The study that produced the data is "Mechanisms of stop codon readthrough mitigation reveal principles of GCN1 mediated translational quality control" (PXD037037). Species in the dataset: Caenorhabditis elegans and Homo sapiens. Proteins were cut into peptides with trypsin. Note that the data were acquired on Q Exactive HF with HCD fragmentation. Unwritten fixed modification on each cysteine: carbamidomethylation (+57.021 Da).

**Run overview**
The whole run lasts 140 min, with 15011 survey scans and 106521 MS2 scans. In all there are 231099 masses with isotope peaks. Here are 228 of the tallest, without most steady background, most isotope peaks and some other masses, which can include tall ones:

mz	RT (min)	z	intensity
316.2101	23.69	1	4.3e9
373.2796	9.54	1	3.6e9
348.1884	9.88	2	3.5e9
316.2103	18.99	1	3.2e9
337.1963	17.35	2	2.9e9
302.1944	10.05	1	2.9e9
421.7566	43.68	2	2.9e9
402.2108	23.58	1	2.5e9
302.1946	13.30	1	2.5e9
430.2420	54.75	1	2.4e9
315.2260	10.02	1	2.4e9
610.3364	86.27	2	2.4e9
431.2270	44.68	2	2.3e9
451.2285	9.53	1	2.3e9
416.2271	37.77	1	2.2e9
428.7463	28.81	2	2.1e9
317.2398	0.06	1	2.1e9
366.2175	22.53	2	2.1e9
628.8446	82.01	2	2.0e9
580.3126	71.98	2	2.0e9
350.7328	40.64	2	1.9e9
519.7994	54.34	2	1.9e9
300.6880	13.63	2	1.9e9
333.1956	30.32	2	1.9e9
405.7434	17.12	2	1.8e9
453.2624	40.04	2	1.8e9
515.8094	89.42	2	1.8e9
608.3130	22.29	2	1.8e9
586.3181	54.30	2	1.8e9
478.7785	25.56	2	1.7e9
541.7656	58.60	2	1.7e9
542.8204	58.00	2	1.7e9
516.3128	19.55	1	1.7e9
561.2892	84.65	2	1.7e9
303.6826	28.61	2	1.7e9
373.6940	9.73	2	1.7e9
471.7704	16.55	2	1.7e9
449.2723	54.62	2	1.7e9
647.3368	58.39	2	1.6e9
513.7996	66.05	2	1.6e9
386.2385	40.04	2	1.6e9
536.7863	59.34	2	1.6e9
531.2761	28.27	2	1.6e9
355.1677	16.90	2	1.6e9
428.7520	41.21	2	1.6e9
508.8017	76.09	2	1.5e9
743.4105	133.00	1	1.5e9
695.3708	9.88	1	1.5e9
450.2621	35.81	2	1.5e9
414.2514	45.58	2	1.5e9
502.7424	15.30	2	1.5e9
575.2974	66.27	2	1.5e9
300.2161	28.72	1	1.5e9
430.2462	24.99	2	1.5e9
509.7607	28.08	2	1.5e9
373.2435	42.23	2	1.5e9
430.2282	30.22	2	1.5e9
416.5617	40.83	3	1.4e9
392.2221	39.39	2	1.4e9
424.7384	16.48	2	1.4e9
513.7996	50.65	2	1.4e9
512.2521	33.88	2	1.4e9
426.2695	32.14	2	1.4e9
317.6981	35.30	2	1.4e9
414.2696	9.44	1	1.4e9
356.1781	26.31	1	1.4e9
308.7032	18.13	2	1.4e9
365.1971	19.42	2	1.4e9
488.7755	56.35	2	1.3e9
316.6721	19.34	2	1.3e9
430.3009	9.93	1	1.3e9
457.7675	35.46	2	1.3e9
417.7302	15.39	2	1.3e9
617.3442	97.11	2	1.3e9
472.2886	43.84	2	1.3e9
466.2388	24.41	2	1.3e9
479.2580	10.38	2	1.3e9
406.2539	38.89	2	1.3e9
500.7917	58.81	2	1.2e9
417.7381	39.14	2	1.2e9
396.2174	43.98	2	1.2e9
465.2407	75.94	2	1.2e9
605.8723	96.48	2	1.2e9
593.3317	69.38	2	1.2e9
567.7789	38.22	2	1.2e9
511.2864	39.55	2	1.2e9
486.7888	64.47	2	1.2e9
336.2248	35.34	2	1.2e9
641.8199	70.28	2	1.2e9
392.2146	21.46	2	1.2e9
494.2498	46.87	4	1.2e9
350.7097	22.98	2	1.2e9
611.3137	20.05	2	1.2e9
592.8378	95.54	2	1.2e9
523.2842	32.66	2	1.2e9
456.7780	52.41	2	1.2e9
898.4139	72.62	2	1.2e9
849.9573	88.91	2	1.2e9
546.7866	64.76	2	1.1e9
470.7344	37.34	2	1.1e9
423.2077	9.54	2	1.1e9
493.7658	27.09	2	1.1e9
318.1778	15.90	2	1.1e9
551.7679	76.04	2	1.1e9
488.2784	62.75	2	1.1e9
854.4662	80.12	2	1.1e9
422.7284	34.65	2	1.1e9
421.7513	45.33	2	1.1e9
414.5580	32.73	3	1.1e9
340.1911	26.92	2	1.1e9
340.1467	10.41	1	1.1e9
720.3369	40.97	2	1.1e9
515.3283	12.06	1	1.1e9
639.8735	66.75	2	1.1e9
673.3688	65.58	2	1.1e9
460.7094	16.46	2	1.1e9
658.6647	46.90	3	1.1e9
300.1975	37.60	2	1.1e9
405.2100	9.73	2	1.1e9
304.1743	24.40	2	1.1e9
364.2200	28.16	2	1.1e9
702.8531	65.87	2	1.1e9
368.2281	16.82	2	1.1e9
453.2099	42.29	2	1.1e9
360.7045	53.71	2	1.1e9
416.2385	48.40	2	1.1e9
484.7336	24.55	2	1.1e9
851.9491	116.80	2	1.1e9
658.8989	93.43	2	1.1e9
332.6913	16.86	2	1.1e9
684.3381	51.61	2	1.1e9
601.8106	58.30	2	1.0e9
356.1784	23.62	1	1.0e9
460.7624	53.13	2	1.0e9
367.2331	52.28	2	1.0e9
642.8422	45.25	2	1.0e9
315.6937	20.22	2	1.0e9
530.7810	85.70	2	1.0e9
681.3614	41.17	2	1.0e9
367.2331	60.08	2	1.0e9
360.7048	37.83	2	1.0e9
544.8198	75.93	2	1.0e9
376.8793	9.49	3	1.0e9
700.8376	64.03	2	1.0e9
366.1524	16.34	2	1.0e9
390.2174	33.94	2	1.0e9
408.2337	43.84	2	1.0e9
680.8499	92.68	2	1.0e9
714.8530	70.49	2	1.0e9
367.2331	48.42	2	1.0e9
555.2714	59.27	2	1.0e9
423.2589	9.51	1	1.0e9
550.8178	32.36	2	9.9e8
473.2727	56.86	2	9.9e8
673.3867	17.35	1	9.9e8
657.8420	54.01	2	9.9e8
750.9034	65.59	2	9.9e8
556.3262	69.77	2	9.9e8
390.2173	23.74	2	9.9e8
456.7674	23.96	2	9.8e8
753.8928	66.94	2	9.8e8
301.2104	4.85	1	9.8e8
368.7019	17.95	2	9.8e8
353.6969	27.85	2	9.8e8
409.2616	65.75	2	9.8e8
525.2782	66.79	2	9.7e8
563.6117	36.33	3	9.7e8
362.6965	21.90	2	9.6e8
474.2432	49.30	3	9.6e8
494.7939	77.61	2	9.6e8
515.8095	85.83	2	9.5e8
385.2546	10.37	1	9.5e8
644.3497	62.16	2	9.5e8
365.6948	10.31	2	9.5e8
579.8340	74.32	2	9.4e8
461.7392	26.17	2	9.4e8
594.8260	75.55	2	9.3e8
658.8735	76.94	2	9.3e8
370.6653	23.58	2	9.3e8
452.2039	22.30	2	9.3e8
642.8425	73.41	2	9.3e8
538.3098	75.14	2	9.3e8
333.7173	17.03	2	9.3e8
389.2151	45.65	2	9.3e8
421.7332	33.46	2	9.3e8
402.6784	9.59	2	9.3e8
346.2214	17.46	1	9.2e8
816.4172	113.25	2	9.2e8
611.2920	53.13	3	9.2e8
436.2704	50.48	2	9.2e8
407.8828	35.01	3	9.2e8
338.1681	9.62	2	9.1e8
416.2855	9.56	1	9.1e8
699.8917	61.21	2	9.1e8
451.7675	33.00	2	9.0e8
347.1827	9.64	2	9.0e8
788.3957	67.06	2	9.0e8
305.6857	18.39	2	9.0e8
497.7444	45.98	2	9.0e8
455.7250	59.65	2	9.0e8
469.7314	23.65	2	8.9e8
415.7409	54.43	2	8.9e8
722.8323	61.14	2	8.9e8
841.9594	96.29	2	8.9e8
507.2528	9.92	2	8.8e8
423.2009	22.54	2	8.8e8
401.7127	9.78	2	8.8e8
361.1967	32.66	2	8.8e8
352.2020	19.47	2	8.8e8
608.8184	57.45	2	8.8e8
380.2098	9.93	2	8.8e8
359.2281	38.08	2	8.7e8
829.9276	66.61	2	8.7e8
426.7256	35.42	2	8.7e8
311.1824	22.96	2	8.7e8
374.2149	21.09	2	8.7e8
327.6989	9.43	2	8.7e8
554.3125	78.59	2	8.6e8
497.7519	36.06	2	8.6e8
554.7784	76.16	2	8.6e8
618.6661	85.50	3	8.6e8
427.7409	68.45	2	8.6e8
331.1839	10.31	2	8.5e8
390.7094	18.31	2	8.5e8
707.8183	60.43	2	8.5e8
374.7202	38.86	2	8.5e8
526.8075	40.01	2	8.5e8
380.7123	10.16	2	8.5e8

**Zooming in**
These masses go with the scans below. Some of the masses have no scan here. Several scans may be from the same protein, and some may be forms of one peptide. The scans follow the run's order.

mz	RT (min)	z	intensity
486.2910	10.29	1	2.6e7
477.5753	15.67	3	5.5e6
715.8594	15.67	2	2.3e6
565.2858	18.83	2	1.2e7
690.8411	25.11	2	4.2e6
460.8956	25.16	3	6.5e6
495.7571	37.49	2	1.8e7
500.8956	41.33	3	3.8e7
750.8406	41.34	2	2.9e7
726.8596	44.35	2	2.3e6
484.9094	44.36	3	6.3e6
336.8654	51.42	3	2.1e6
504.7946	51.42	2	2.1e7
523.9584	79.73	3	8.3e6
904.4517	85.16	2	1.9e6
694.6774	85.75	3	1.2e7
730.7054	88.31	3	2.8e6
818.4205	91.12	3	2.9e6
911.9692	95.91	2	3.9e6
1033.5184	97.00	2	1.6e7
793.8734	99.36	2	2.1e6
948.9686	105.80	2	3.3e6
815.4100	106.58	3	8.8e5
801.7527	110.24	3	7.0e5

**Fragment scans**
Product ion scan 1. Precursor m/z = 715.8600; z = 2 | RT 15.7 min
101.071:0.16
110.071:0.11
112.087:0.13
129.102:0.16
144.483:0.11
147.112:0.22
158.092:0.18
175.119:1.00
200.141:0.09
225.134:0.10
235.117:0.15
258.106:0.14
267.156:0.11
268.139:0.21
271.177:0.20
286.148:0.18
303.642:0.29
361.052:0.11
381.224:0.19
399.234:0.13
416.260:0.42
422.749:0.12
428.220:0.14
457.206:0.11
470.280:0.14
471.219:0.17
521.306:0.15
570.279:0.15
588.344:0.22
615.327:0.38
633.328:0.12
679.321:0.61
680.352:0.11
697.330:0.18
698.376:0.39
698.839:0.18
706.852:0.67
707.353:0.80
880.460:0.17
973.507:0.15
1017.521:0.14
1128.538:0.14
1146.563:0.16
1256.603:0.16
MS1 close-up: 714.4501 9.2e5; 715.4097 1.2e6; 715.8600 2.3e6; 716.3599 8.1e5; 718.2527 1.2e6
Shortlist:
  QREHYEATIQR - very high, 99%
Interpreted peaks:
175.119	y1
707.353	precursor-NH3++
706.852	precursor-H2O++
416.260	y3
588.344	y5
268.139	b2-NH3
158.092	y1-NH3
286.148	y2-NH3
880.460	y7
1146.563	y9
101.071	a1
1256.603	b10
1128.538	b9
1017.521	y8
399.234	y3-NH3
112.087	imm. R-NH3
110.071	imm. H
267.156	b2-H2O

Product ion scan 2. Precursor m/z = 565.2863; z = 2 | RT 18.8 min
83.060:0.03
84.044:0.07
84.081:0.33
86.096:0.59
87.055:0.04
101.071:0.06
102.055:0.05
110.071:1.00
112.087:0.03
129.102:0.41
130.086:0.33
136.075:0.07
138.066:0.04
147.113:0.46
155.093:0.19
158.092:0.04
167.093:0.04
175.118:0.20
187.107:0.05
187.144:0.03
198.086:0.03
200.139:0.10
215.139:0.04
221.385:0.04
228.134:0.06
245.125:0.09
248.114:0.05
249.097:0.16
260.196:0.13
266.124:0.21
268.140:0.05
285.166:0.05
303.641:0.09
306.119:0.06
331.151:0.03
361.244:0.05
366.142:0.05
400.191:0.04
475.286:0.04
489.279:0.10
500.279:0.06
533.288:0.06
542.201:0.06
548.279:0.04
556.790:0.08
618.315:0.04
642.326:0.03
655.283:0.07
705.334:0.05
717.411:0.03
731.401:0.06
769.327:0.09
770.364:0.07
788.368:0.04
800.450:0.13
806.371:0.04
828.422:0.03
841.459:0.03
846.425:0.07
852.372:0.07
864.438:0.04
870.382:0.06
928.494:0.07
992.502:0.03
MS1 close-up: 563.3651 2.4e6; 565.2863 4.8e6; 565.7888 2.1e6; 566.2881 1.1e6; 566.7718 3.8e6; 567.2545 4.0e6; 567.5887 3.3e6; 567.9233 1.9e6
Shortlist:
  HQM(ox)ELNTLK - very high, 99%
Interpreted peaks:
110.071	imm. H
86.096	imm. L/I
147.113	y1
129.102	y1-H2O
130.086	y1-NH3
84.081	imm. K-NH3
266.124	b2
249.097	b2-NH3
260.196	y2
800.450	y7-CH4SO
200.139	int(LN-CO)
769.327	b6
84.044	imm. E-H2O
655.283	b5
852.372	b7-H2O
870.382	b7
542.201	b4
228.134	int(LN)
101.071	imm. Q
533.288	precursor-CH4SO++
361.244	y3
102.055	imm. E
248.114	b2-H2O
705.334	b6-CH4SO
215.139	int(TL)
87.055	imm. N
806.371	b7-CH4SO
864.438	y7
475.286	y4
717.411	y6
187.144	int(TL-CO)
992.502	y8
Further peaks fit a co-eluting peptide: QRDLEGAVSR, 2+, precursor 565.80. Ions: y1 175.118, b2 285.166, b3 400.191, y5 489.279, y6 618.315, y7 731.401, y8 846.425

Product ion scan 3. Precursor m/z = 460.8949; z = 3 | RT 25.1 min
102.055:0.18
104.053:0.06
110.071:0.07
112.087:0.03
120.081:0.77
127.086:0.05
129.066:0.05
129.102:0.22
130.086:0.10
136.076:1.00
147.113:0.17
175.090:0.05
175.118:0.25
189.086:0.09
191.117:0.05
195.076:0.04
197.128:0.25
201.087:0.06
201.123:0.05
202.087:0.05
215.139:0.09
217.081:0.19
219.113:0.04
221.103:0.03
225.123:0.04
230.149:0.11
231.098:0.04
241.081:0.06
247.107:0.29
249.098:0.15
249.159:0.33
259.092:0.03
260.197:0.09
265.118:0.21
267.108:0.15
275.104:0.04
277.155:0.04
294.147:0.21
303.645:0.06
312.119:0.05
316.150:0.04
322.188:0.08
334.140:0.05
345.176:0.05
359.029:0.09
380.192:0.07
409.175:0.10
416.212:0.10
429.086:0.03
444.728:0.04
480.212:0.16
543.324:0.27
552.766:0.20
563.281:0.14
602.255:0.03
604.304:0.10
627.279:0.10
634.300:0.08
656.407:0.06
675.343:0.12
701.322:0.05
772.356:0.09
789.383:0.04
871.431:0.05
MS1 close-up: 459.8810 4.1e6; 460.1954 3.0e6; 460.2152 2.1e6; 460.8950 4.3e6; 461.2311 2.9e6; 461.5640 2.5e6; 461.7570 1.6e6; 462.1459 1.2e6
Shortlist:
  LYSEVAEERER - very high, 99%
Interpreted peaks:
136.076	imm. Y
249.159	a2
175.118	y1
552.766	y9++
102.055	imm. E
772.356	y6-NH3
634.300	y10++
701.322	y5-NH3
871.431	y7-NH3
444.728	y7++
316.150	int(SEV)
277.155	b2
789.383	y6
112.087	imm. R-NH3

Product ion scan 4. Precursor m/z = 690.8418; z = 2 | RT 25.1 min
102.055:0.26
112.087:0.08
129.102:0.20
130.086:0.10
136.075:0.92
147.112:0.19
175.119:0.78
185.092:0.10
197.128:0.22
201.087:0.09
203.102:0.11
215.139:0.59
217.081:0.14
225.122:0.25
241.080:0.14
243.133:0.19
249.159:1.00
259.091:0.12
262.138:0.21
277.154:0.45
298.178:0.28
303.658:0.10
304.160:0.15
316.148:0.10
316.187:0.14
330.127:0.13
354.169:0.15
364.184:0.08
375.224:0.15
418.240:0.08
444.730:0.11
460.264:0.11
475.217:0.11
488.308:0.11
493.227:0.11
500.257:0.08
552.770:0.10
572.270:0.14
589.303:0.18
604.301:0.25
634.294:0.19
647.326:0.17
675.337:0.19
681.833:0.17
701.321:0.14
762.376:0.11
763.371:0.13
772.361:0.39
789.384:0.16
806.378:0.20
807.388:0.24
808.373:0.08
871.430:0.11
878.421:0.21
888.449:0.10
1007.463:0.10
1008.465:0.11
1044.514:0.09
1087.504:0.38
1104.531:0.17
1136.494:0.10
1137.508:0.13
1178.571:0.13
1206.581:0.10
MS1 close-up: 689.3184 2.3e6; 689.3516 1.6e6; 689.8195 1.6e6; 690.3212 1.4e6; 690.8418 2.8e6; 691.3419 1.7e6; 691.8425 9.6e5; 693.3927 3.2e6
The same neutral mass as scan 3, in a different charge state and at about the same time. Recurring here: that scan's b2, y1, y6, y7++, y9++ and y10++.
Shortlist:
  LYSEVAEERER - very high, 99%
Interpreted peaks:
249.159	a2
136.075	imm. Y
175.119	y1
277.154	b2
772.361	y6-NH3
1087.504	y9-NH3
102.055	imm. E
634.294	y10++
589.303	y4
681.833	precursor-H2O++
1104.531	y9
789.384	y6
304.160	y2
241.080	int(EE-H2O)
217.081	int(SE)
572.270	y4-NH3
701.321	y5-NH3
330.127	int(AEE)
1178.571	a10
259.091	int(EE)
475.217	b4-H2O
871.430	y7-NH3
444.730	y7++
493.227	b4
460.264	y3
888.449	y7
316.148	int(SEV)
552.770	y9++
1206.581	b10
201.087	int(AE)
112.087	imm. R-NH3
364.184	b3
Further peaks fit a co-eluting peptide: ELEEAMAGERDK, 2+, precursor 689.32. Ions: y1 147.112, b2 243.133, y2 262.138, y3 418.240, y5 604.301, y6 675.337, y7 806.378

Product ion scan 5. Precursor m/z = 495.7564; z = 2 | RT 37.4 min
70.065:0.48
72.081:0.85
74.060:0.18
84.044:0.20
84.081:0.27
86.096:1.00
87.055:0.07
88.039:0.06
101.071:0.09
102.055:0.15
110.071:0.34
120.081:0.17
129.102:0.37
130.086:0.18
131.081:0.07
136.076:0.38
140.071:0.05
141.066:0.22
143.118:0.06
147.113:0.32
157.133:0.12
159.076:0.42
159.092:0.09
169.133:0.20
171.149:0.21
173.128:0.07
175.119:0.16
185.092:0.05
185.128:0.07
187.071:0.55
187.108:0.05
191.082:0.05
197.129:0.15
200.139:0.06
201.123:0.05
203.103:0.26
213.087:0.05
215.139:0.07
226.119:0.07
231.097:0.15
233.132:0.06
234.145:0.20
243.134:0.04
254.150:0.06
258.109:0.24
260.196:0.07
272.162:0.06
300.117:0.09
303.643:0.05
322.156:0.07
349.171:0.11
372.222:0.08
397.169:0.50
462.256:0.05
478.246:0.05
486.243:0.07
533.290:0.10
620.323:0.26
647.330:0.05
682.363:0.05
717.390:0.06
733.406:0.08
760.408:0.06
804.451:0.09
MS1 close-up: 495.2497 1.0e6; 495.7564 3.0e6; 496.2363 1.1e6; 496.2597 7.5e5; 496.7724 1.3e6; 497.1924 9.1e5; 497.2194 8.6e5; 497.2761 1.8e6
Shortlist:
  GEALSALDSK - very high, 99%
Interpreted peaks:
86.096	imm. L/I
187.071	b2
159.076	a2
129.102	y1-H2O
147.113	y1
84.081	imm. K-NH3
620.323	y6
258.109	b3
84.044	imm. E-H2O
234.145	y2
130.086	y1-NH3
102.055	imm. E
349.171	y3
533.290	y5
804.451	y8
733.406	y7
254.150	int(ALS-H2O)
272.162	int(ALS)
88.039	imm. D
462.256	y4

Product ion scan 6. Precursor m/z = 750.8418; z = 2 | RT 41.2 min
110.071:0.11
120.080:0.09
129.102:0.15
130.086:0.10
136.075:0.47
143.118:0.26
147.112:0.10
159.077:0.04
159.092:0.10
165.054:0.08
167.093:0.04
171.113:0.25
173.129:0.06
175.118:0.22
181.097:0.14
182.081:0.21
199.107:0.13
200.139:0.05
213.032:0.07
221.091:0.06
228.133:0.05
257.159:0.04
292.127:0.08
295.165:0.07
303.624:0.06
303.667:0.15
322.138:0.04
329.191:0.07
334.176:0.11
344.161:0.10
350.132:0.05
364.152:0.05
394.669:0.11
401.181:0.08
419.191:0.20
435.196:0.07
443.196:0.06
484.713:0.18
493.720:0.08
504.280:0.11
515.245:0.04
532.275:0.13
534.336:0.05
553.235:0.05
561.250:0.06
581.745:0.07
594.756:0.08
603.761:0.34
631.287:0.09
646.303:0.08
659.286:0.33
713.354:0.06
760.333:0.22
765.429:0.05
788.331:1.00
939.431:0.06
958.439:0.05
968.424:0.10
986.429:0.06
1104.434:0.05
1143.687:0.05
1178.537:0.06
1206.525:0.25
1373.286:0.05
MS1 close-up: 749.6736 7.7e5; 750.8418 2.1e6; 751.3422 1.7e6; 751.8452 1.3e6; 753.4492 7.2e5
Shortlist:
  YRDSHEPTYGIY - very high, 99%
Interpreted peaks:
788.331	b6
136.075	imm. Y
603.761	b10++
659.286	b5
143.118	int(GI-CO)
171.113	int(GI)
1206.525	b10
760.333	a6
182.081	y1
419.191	int(PTYG)
484.713	b8-H2O++
181.097	int(PT-H2O)
199.107	int(PT)
532.275	int(PTYGI)
334.176	y3-H2O
110.071	imm. H
394.669	b6++
968.424	b8-H2O
493.720	b8++
594.756	b10-H2O++
435.196	b3
295.165	y2
443.196	b7++
221.091	int(YG)
713.354	y6
986.429	b8
958.439	a8
322.138	int(TYG)
515.245	y4

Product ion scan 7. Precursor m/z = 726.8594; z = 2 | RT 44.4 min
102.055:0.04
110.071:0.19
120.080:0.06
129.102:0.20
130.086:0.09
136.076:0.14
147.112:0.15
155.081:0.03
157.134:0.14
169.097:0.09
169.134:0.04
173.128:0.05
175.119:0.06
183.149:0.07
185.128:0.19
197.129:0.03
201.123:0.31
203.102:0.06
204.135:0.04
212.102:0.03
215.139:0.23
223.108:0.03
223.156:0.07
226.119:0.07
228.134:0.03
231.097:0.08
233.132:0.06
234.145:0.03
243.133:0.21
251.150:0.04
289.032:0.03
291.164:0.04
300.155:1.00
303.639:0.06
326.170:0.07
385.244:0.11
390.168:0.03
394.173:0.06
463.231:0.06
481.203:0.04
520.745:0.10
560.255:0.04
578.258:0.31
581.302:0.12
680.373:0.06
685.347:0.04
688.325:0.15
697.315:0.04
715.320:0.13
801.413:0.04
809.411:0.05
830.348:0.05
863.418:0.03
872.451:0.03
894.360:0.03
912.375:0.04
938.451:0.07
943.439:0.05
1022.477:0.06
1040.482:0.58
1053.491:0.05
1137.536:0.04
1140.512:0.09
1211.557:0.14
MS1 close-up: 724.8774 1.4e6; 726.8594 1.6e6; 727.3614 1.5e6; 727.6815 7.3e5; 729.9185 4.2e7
Shortlist:
  IADIPIDHPSCSK - very high, 99%
Interpreted peaks:
300.155	b3
1040.482	y9
578.258	y5
129.102	y1-H2O
185.128	b2
110.071	imm. H
147.112	y1
157.134	a2
715.320	y6
520.745	y9++
130.086	y1-NH3
326.170	int(DIP)
463.231	int(PIDH)
1022.477	y9-H2O
394.173	y3
943.439	y8
830.348	y7
560.255	y5-H2O
697.315	y6-H2O
481.203	y4
234.145	y2
Further peaks fit a co-eluting peptide: LEASDEEVYTAAR, 2+, precursor 727.34. Ions: y1 175.119, b2 243.133, y5 581.302, y6 680.373, y7 809.411, y8 938.451, y10 1140.512, y11 1211.557

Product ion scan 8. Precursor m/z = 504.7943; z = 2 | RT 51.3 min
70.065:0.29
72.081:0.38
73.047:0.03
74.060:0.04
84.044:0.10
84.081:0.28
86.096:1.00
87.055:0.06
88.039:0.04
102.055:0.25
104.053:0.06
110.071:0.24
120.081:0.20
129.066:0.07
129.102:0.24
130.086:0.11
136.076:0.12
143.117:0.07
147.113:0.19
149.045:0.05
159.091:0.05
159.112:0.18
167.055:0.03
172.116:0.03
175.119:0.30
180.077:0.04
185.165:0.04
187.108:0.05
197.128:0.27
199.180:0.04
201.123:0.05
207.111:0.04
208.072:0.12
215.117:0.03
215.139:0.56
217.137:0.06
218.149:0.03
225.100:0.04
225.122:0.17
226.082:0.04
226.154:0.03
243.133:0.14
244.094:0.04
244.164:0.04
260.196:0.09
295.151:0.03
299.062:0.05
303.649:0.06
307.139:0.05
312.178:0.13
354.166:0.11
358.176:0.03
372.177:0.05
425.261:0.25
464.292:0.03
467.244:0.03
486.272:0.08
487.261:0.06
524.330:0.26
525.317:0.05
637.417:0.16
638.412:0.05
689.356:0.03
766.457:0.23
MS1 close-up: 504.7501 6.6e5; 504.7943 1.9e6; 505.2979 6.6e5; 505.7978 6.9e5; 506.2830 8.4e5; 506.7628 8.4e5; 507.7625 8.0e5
Shortlist:
  EIELVIHR - very high, 99%
Interpreted peaks:
86.096	imm. L/I
215.139	a2
72.081	imm. V
175.119	y1
524.330	y4
102.055	a1
425.261	y3
110.071	imm. H
766.457	y6
225.122	b2-H2O
637.417	y5
243.133	b2
312.178	y2
354.166	b3-H2O
84.044	imm. E-H2O
372.177	b3
467.244	b4-H2O
295.151	y2-NH3

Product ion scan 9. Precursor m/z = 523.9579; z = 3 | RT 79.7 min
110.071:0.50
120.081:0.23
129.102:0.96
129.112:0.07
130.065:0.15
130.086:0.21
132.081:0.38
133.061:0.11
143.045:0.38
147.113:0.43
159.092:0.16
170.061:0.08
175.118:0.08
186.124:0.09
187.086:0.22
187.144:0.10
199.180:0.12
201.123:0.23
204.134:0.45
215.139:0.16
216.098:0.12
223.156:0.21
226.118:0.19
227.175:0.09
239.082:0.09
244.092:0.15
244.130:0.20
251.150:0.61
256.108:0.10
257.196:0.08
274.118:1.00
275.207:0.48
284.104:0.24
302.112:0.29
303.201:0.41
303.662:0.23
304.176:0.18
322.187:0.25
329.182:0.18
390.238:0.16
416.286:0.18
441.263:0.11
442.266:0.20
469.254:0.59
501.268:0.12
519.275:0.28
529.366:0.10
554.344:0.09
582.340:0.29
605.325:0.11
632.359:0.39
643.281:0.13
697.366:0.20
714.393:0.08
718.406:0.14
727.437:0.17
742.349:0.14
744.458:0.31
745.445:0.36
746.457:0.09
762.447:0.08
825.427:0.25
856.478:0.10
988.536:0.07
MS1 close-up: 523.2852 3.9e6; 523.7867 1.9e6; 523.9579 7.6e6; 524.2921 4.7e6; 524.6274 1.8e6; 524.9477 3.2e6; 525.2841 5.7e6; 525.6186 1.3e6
Shortlist:
  HLAFIDQLIEDKK - very high, 99%
Interpreted peaks:
129.102	y1-H2O
251.150	b2
469.254	b4
110.071	imm. H
275.207	y2
147.113	y1
632.359	y5
745.445	y6
582.340	b5
519.275	y4
322.187	b3
825.427	b7
120.081	imm. F
223.156	a2
130.086	y1-NH3
697.366	b6
244.130	int(DK)
304.176	b3-H2O
727.437	y6-H2O
390.238	y3
244.092	int(DQ)
199.180	int(LI-CO)
216.098	int(DQ-CO)
501.268	y4-H2O
441.263	a4
856.478	y7-NH3
554.344	a5
227.175	int(LI)
257.196	y2-H2O
988.536	y8

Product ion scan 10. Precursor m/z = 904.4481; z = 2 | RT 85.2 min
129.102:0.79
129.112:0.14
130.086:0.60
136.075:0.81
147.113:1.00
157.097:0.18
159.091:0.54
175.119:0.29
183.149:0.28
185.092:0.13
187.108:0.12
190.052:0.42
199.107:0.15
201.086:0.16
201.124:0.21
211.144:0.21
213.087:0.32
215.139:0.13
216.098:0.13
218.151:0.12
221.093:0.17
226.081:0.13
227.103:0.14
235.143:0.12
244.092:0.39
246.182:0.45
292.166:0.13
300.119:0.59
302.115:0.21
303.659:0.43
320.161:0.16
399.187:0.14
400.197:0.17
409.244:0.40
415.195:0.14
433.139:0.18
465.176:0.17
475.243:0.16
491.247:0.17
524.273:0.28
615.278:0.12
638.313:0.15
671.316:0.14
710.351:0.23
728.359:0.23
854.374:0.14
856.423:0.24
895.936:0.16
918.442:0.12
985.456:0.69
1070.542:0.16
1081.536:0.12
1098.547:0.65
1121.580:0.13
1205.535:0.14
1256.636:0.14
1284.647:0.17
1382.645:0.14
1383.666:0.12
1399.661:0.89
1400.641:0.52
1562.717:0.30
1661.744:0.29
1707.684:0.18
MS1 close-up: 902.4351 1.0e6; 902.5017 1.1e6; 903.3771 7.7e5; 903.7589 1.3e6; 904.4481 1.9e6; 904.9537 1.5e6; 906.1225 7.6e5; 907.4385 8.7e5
Shortlist:
  RNEQSLQEIWDYVK - very high, 99%
Interpreted peaks:
147.113	y1
1399.661	b11
136.075	imm. Y
129.102	y1-H2O
985.456	b8
1098.547	b9
130.086	y1-NH3
159.091	imm. W
246.182	y2
409.244	y3
244.092	int(NE)
1562.717	b12
524.273	y4
856.423	b7
728.359	b6
710.351	y5
201.124	int(SL)
302.115	int(WD)
465.176	int(WDY)
1284.647	b10
400.197	b3
895.936	precursor-NH3++
129.112	a1
415.195	int(IWD)
1382.645	b11-NH3
1256.636	a10
216.098	int(QS)
226.081	int(NE-H2O)
1081.536	b9-NH3
615.278	b5

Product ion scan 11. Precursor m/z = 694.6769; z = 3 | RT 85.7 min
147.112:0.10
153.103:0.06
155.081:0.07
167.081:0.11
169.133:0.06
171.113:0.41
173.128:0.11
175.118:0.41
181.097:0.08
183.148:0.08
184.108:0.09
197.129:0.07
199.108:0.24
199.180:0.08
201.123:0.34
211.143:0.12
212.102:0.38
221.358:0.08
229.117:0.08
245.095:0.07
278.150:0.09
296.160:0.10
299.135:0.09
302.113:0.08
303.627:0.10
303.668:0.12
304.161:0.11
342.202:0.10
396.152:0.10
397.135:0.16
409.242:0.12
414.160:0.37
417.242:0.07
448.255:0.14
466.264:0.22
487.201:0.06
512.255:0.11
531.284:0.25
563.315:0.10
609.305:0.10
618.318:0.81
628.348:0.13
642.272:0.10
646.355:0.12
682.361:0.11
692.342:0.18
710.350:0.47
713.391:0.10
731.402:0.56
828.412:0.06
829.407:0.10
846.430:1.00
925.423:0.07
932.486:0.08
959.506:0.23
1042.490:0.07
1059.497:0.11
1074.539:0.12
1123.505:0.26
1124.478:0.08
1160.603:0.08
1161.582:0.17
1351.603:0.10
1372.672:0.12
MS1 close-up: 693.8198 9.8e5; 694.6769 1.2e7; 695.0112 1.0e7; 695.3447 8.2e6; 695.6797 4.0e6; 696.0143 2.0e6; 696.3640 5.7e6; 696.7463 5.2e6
Shortlist:
  TPPLGPM(ox)PNSDIDLSNLER - very high, 99%
Interpreted peaks:
846.430	y7
618.318	y5
731.402	y6
710.350	b7
171.113	a2
175.118	y1
212.102	int(PN)
414.160	int(PNSD)
201.123	int(LS)
1123.505	b11
531.284	y4
199.108	b2
959.506	y8
466.264	b5
692.342	b7-H2O
1161.582	y10
448.255	b5-H2O
409.242	b4
1372.672	y12
211.143	int(PL)
1074.539	y9
646.355	b7-CH4SO
173.128	int(LS-CO)
304.161	y2
512.255	int(PLGPM(ox))
1351.603	b13
713.391	y6-H2O
342.202	int(IDL)
829.407	y7-NH3
563.315	b6
609.305	int(PPLGPM(ox))
296.160	b3
642.272	int(PNSDID)
278.150	b3-H2O
184.108	int(PN-CO)
299.135	int(PNS)
183.148	int(PL-CO)
229.117	int(DI)
181.097	b2-H2O
302.113	int(GPM(ox))
245.095	int(PM(ox))
417.242	y3
155.081	int(GP)
828.412	y7-H2O

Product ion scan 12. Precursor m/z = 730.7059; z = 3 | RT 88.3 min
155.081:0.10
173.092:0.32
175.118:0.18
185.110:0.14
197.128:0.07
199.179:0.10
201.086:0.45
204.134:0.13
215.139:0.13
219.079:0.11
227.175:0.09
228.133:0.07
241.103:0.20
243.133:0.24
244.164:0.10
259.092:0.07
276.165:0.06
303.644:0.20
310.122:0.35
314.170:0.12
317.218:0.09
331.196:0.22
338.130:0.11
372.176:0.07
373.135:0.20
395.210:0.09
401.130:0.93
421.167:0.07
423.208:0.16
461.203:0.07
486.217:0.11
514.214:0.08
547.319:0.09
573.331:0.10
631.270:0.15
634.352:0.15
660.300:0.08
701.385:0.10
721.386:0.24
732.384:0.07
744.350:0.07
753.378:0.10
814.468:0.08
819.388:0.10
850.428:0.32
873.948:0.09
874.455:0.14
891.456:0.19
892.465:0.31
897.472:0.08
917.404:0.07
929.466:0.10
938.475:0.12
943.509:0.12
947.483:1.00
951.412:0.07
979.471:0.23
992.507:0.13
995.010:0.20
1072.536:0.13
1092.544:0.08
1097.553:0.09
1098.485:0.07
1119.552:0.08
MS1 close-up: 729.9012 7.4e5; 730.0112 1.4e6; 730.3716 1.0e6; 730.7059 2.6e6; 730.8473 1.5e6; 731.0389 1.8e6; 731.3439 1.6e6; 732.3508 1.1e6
Shortlist:
  AELEELRQQLEESSSALTR selected as M+1 - very high, 99%
Interpreted peaks:
201.086	b2
173.092	a2
850.428	y8
721.386	y7
979.471	y9
995.010	y17++
175.118	y1
634.352	y6
874.455	y15++ 13C
938.475	y16++
314.170	b3
929.466	y16-H2O++
1097.553	b9
547.319	y5
873.948	y15++
1092.544	y10
372.176	int(ELE)
276.165	y2

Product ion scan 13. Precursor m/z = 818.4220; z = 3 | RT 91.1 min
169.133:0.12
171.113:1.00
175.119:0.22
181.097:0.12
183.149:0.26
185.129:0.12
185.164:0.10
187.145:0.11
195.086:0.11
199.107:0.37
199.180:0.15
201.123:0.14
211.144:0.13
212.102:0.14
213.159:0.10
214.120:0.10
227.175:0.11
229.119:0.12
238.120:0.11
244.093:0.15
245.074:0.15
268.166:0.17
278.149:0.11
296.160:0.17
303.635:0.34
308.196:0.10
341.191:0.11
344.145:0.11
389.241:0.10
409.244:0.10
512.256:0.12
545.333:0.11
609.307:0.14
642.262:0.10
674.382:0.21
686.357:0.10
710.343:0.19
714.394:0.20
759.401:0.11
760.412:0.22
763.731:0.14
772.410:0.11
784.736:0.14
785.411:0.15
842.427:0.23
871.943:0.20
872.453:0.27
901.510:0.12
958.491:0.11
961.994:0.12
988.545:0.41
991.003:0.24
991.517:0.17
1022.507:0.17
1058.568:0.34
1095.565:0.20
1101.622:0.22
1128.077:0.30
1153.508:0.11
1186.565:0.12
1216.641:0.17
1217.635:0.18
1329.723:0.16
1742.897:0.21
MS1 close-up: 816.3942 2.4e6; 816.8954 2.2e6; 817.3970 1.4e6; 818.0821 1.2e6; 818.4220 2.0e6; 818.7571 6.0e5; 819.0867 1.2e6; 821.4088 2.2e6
Shortlist:
  TPPLGPM(ox)PNSDIDLSNLERLEK selected as M+1 - very high, 99%
Interpreted peaks:
171.113	a2
988.545	y8
199.107	b2
872.453	y15++ 13C
1101.622	y9
674.382	y5
1742.897	y15
871.943	y15++
710.343	b7
1217.635	y10 13C
268.166	a3
1022.507	y18++
1216.641	y10
296.160	b3
1329.723	y11
609.307	int(PPLGPM(ox))
181.097	b2-H2O
512.256	int(PLGPM(ox))
901.510	y7
278.149	b3-H2O
344.145	int(DID)
545.333	y4
308.196	int(PPL)
409.244	b4
389.241	y3

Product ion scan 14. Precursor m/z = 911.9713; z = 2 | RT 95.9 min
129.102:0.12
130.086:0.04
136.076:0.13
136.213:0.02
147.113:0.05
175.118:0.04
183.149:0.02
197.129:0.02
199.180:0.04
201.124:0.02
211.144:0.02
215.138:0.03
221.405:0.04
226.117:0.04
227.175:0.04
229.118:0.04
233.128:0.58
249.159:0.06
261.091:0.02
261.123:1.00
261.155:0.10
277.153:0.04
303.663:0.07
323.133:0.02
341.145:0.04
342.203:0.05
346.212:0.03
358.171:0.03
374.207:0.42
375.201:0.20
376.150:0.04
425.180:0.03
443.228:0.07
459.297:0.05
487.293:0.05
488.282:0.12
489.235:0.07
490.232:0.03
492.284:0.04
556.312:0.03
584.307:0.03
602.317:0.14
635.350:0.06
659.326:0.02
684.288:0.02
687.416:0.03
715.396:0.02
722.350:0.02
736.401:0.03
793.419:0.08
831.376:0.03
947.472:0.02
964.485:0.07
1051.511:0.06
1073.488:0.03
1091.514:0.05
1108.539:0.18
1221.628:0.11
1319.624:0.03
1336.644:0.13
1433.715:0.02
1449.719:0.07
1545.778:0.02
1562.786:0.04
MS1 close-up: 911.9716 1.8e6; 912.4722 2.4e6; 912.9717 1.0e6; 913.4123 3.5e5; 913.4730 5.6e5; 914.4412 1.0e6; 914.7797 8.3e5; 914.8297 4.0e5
Shortlist:
  PYIIDLGSGNGTFLNNK - very high, 99%
Interpreted peaks:
261.123	b2
233.128	a2
374.207	b3
375.201	y3
1108.539	y11
602.317	b5
1336.644	y13
136.076	imm. Y
129.102	y1-H2O
488.282	y4
1221.628	y12
261.155	y2
793.419	y7
964.485	y9
1449.719	y14
635.350	y5
1051.511	y10
249.159	int(YI-CO)
487.293	b4
147.113	y1
1091.514	y11-NH3
342.203	int(IID)
459.297	a4
277.153	int(YI)
199.180	int(II-CO)
229.118	int(ID)
1562.786	b15
130.086	y1-NH3
227.175	int(II)
346.212	a3
584.307	b5-H2O
1319.624	y13-NH3
358.171	y3-NH3
736.401	y6
715.396	b6
201.124	int(ID-CO)

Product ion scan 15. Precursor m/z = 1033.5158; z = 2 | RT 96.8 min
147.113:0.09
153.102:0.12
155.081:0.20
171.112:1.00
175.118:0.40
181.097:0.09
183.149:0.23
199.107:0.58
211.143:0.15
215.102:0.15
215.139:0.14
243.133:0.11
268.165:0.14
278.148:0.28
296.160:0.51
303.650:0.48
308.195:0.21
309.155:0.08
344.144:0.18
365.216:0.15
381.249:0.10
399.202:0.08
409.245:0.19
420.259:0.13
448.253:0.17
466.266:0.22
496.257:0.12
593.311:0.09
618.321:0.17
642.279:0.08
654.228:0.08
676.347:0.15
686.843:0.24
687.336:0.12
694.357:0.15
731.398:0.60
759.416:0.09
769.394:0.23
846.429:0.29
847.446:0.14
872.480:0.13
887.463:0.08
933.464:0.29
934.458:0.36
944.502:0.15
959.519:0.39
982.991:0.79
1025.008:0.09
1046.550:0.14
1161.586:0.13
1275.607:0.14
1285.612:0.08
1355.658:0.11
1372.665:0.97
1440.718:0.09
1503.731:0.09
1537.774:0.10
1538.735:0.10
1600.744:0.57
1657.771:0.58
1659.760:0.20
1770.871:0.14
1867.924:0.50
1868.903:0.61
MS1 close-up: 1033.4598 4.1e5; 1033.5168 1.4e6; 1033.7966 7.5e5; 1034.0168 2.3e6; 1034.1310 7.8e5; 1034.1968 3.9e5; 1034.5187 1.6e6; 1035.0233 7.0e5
Compared with scan 11, the neutral mass is about 15.99 Da lighter. The peaks in common include scan 11's b5, y1, y5, y6, y7, y8, y10 and y12. Moved by the same mass: that scan's b7 to 694.357.
Shortlist:
  TPPLGPMPNSDIDLSNLER - very high, 99%
Interpreted peaks:
171.112	a2
1372.665	y12
982.991	y18++
731.398	y6
199.107	b2
1657.771	y15
1600.744	y14
296.160	b3
1867.924	y17
175.118	y1
959.519	y8
934.458	y17++
846.429	y7
278.148	b3-H2O
686.843	y12++
183.149	int(PL-CO)
466.266	b5
308.195	int(PPL)
155.081	int(GP)
409.245	b4
344.144	int(DID)
448.253	b5-H2O
618.321	y5
211.143	int(PL)
676.347	b7-H2O
365.216	int(PPLG)
694.357	b7
1770.871	y16
1275.607	y11
268.165	a3
215.139	int(LE-CO)
1161.586	y10
496.257	int(PLGPM)
243.133	int(LE)
1355.658	y12-NH3
381.249	a4
593.311	int(PPLGPM)
1503.731	y13
181.097	b2-H2O
1025.008	precursor-NH3++
399.202	int(LGPM)

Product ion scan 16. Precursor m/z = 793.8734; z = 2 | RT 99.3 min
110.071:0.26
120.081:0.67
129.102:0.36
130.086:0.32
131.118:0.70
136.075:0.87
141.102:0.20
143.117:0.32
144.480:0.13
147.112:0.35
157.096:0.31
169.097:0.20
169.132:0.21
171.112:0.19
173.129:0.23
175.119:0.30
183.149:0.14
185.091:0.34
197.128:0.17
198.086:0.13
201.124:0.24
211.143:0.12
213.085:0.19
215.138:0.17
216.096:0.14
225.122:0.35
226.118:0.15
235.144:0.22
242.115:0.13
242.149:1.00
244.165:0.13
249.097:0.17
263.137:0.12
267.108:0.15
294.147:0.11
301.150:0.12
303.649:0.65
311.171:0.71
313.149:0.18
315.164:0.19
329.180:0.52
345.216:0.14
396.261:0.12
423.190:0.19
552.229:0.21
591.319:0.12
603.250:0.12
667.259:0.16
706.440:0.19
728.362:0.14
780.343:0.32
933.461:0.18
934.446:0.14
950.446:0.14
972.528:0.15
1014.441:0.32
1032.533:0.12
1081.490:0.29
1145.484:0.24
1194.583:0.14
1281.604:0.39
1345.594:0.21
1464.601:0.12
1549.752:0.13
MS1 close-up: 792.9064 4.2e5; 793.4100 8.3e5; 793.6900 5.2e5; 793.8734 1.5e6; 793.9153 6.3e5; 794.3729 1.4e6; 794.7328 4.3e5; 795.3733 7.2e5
Shortlist:
  LQSIMSFLDEM(ox)EK - very high, 98%
Interpreted peaks:
242.149	b2
311.171	b3-H2O
120.081	imm. F
329.180	b3
1281.604	y11-CH4SO
129.102	y1-H2O
147.112	y1
225.122	b2-NH3
780.343	y6
1014.441	y8
130.086	y1-NH3
1081.490	y9-CH4SO
1145.484	y9
552.229	y4
1345.594	y11
423.190	y3
667.259	y5
950.446	y8-CH4SO

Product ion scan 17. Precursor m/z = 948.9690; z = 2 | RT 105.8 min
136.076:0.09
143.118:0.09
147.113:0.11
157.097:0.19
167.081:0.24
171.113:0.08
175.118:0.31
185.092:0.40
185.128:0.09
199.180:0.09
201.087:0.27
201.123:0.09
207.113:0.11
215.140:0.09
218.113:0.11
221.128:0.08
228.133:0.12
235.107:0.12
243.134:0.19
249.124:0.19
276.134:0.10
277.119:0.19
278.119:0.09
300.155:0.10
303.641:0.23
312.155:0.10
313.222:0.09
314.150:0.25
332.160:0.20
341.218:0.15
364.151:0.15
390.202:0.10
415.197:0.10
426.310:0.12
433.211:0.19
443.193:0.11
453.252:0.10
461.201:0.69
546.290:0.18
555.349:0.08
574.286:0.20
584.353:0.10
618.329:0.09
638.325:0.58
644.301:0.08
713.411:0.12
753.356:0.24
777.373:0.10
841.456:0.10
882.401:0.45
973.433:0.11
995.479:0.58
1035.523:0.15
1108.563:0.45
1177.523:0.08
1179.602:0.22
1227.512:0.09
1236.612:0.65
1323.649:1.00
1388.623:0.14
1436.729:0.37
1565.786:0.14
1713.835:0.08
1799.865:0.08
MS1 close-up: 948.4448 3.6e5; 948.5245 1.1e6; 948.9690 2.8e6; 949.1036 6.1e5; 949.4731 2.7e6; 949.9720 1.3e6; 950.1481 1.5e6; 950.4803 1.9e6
Shortlist:
  PSFELSGALLEDTNTFR - very high, 99%
Interpreted peaks:
1323.649	y12
461.201	b4
1236.612	y11
638.325	y5
995.479	y8
1108.563	y9
882.401	y7
185.092	b2
1436.729	y13
175.118	y1
314.150	b3-H2O
753.356	y6
167.081	b2-H2O
1179.602	y10
332.160	b3
574.286	b5
157.097	a2
249.124	int(TF)
433.211	a4
243.134	int(EL)
277.119	int(FE)
546.290	a5
364.151	int(SFE)
1565.786	y14
235.107	int(SF)
443.193	b4-H2O
207.113	int(SF-CO)
390.202	int(FEL)
201.123	int(LS)
215.140	int(EL-CO)
185.128	int(AL)
221.128	int(TF-CO)
1799.865	y16

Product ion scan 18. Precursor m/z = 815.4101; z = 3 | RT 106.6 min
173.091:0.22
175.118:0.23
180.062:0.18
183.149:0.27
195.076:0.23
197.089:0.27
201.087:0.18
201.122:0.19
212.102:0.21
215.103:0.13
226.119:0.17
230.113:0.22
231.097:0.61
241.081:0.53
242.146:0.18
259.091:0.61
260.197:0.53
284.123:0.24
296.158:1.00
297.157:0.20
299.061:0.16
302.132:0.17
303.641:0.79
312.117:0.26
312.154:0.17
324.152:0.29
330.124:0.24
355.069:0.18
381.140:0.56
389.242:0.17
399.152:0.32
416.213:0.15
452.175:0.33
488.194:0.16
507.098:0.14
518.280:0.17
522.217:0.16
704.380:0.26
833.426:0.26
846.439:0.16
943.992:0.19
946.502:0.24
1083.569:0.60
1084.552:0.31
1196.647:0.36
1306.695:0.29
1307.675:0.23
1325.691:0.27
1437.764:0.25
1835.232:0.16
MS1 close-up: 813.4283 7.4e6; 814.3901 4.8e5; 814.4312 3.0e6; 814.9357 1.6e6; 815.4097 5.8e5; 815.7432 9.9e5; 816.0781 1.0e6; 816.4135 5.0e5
Shortlist:
  EEASAATAEFLQLHLESVEELK - very high, 99%
Interpreted peaks:
231.097	a2
259.091	b2
1083.569	y9
241.081	b2-H2O
260.197	y2
1196.647	y10
399.152	b4-H2O
1084.552	y20-H2O++
1306.695	y11-H2O
312.117	b3-H2O
833.426	y7
704.380	y6
330.124	b3
946.502	y8
1307.675	y11-NH3
230.113	int(ASA)
173.091	int(AT)
212.102	int(ASA-H2O)
201.087	int(EA)
518.280	y4
389.242	y3
302.132	a3
488.194	b5

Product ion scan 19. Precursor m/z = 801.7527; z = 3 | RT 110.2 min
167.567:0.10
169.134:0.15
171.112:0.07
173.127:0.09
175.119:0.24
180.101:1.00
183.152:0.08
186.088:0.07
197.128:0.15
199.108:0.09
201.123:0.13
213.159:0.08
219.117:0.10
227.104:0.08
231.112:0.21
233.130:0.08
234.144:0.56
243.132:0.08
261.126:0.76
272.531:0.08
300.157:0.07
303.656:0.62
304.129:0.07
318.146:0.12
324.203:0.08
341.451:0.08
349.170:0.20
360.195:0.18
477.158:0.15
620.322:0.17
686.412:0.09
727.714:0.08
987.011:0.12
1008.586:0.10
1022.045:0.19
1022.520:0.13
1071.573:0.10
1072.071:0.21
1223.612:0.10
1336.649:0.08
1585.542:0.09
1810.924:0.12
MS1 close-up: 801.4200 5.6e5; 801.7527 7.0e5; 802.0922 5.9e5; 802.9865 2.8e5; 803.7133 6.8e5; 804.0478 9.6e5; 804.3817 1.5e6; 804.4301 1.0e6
Relative to scan 5, this peptide measures about 1412.74 Da heavier. Shared peaks include scan 5's y2, y3 and y6.
Shortlist:
  IM(ox)VAN(deam)IEEVLQRGEALSALDSK - low, 60%
  IM(ox)VANIEEVLQ(deam)RGEALSALDSK - very low, 20%
Positional isomers that this scan does not fully resolve.
Interpreted peaks (top candidate):
261.126	b2
234.144	y2
1072.071	y20++
349.170	y3
360.195	b3
620.322	y6
197.128	b2-CH4SO
1022.520	y19++
987.011	y18++
318.146	int(M(ox)VA)
233.130	a2
300.157	int(AN(deam)I)

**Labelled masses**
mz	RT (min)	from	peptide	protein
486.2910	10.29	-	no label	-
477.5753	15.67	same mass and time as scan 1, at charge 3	QREHYEATIQR	CEP131
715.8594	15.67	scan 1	QREHYEATIQR	CEP131
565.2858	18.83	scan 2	HQM(ox)ELNTLK	CEP131
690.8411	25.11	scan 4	LYSEVAEERER	CEP131
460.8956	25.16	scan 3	LYSEVAEERER	CEP131
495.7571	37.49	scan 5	GEALSALDSK	SEC22B
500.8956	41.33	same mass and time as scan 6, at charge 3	YRDSHEPTYGIY	MRPL38
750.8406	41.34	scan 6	YRDSHEPTYGIY	MRPL38
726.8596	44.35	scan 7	IADIPIDHPSCSK	SNIP1
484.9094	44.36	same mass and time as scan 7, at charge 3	IADIPIDHPSCSK	SNIP1
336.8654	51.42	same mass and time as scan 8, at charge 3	EIELVIHR	CEP131
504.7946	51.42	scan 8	EIELVIHR	CEP131
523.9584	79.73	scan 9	HLAFIDQLIEDKK	CEP131
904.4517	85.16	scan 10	RNEQSLQEIWDYVK	L1RE1
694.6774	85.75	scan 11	TPPLGPM(ox)PNSDIDLSNLER	MRPL38
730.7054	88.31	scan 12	AELEELRQQLEESSSALTR selected as M+1	CEP131
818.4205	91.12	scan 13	TPPLGPM(ox)PNSDIDLSNLERLEK selected as M+1	MRPL38
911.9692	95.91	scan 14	PYIIDLGSGNGTFLNNK	SNIP1
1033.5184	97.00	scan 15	TPPLGPMPNSDIDLSNLER	MRPL38
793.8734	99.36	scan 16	LQSIMSFLDEM(ox)EK	CEP131
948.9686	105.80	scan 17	PSFELSGALLEDTNTFR	SNIP1
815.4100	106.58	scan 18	EEASAATAEFLQLHLESVEELK	STX17
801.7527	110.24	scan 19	IM(ox)VAN(deam)IEEVLQRGEALSALDSK (uncertain)	SEC22B, if the peptide is right

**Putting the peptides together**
- Scans 1, 2, 3, 4, 8, 9, 12 and 16: 7 peptides of Centrosomal protein of 131 kDa (CEP131, Q9UPN4, Homo sapiens). These scans cover residues 529-541, 619-642, 796-806, 816-834, 851-859 and 899-906 of its 1083 residues.
- Scans 6, 11, 13 and 15: 3 peptides of Large ribosomal subunit protein mL38 (MRPL38, Q96DV4, Homo sapiens). These scans cover residues 29-50 and 369-380 of its 380 residues.
- Scans 7, 14 and 17: 3 peptides of Smad nuclear-interacting protein 1 (SNIP1, Q8TAD8, Homo sapiens). These scans cover residues 224-240, 289-301 and 326-342 of its 396 residues.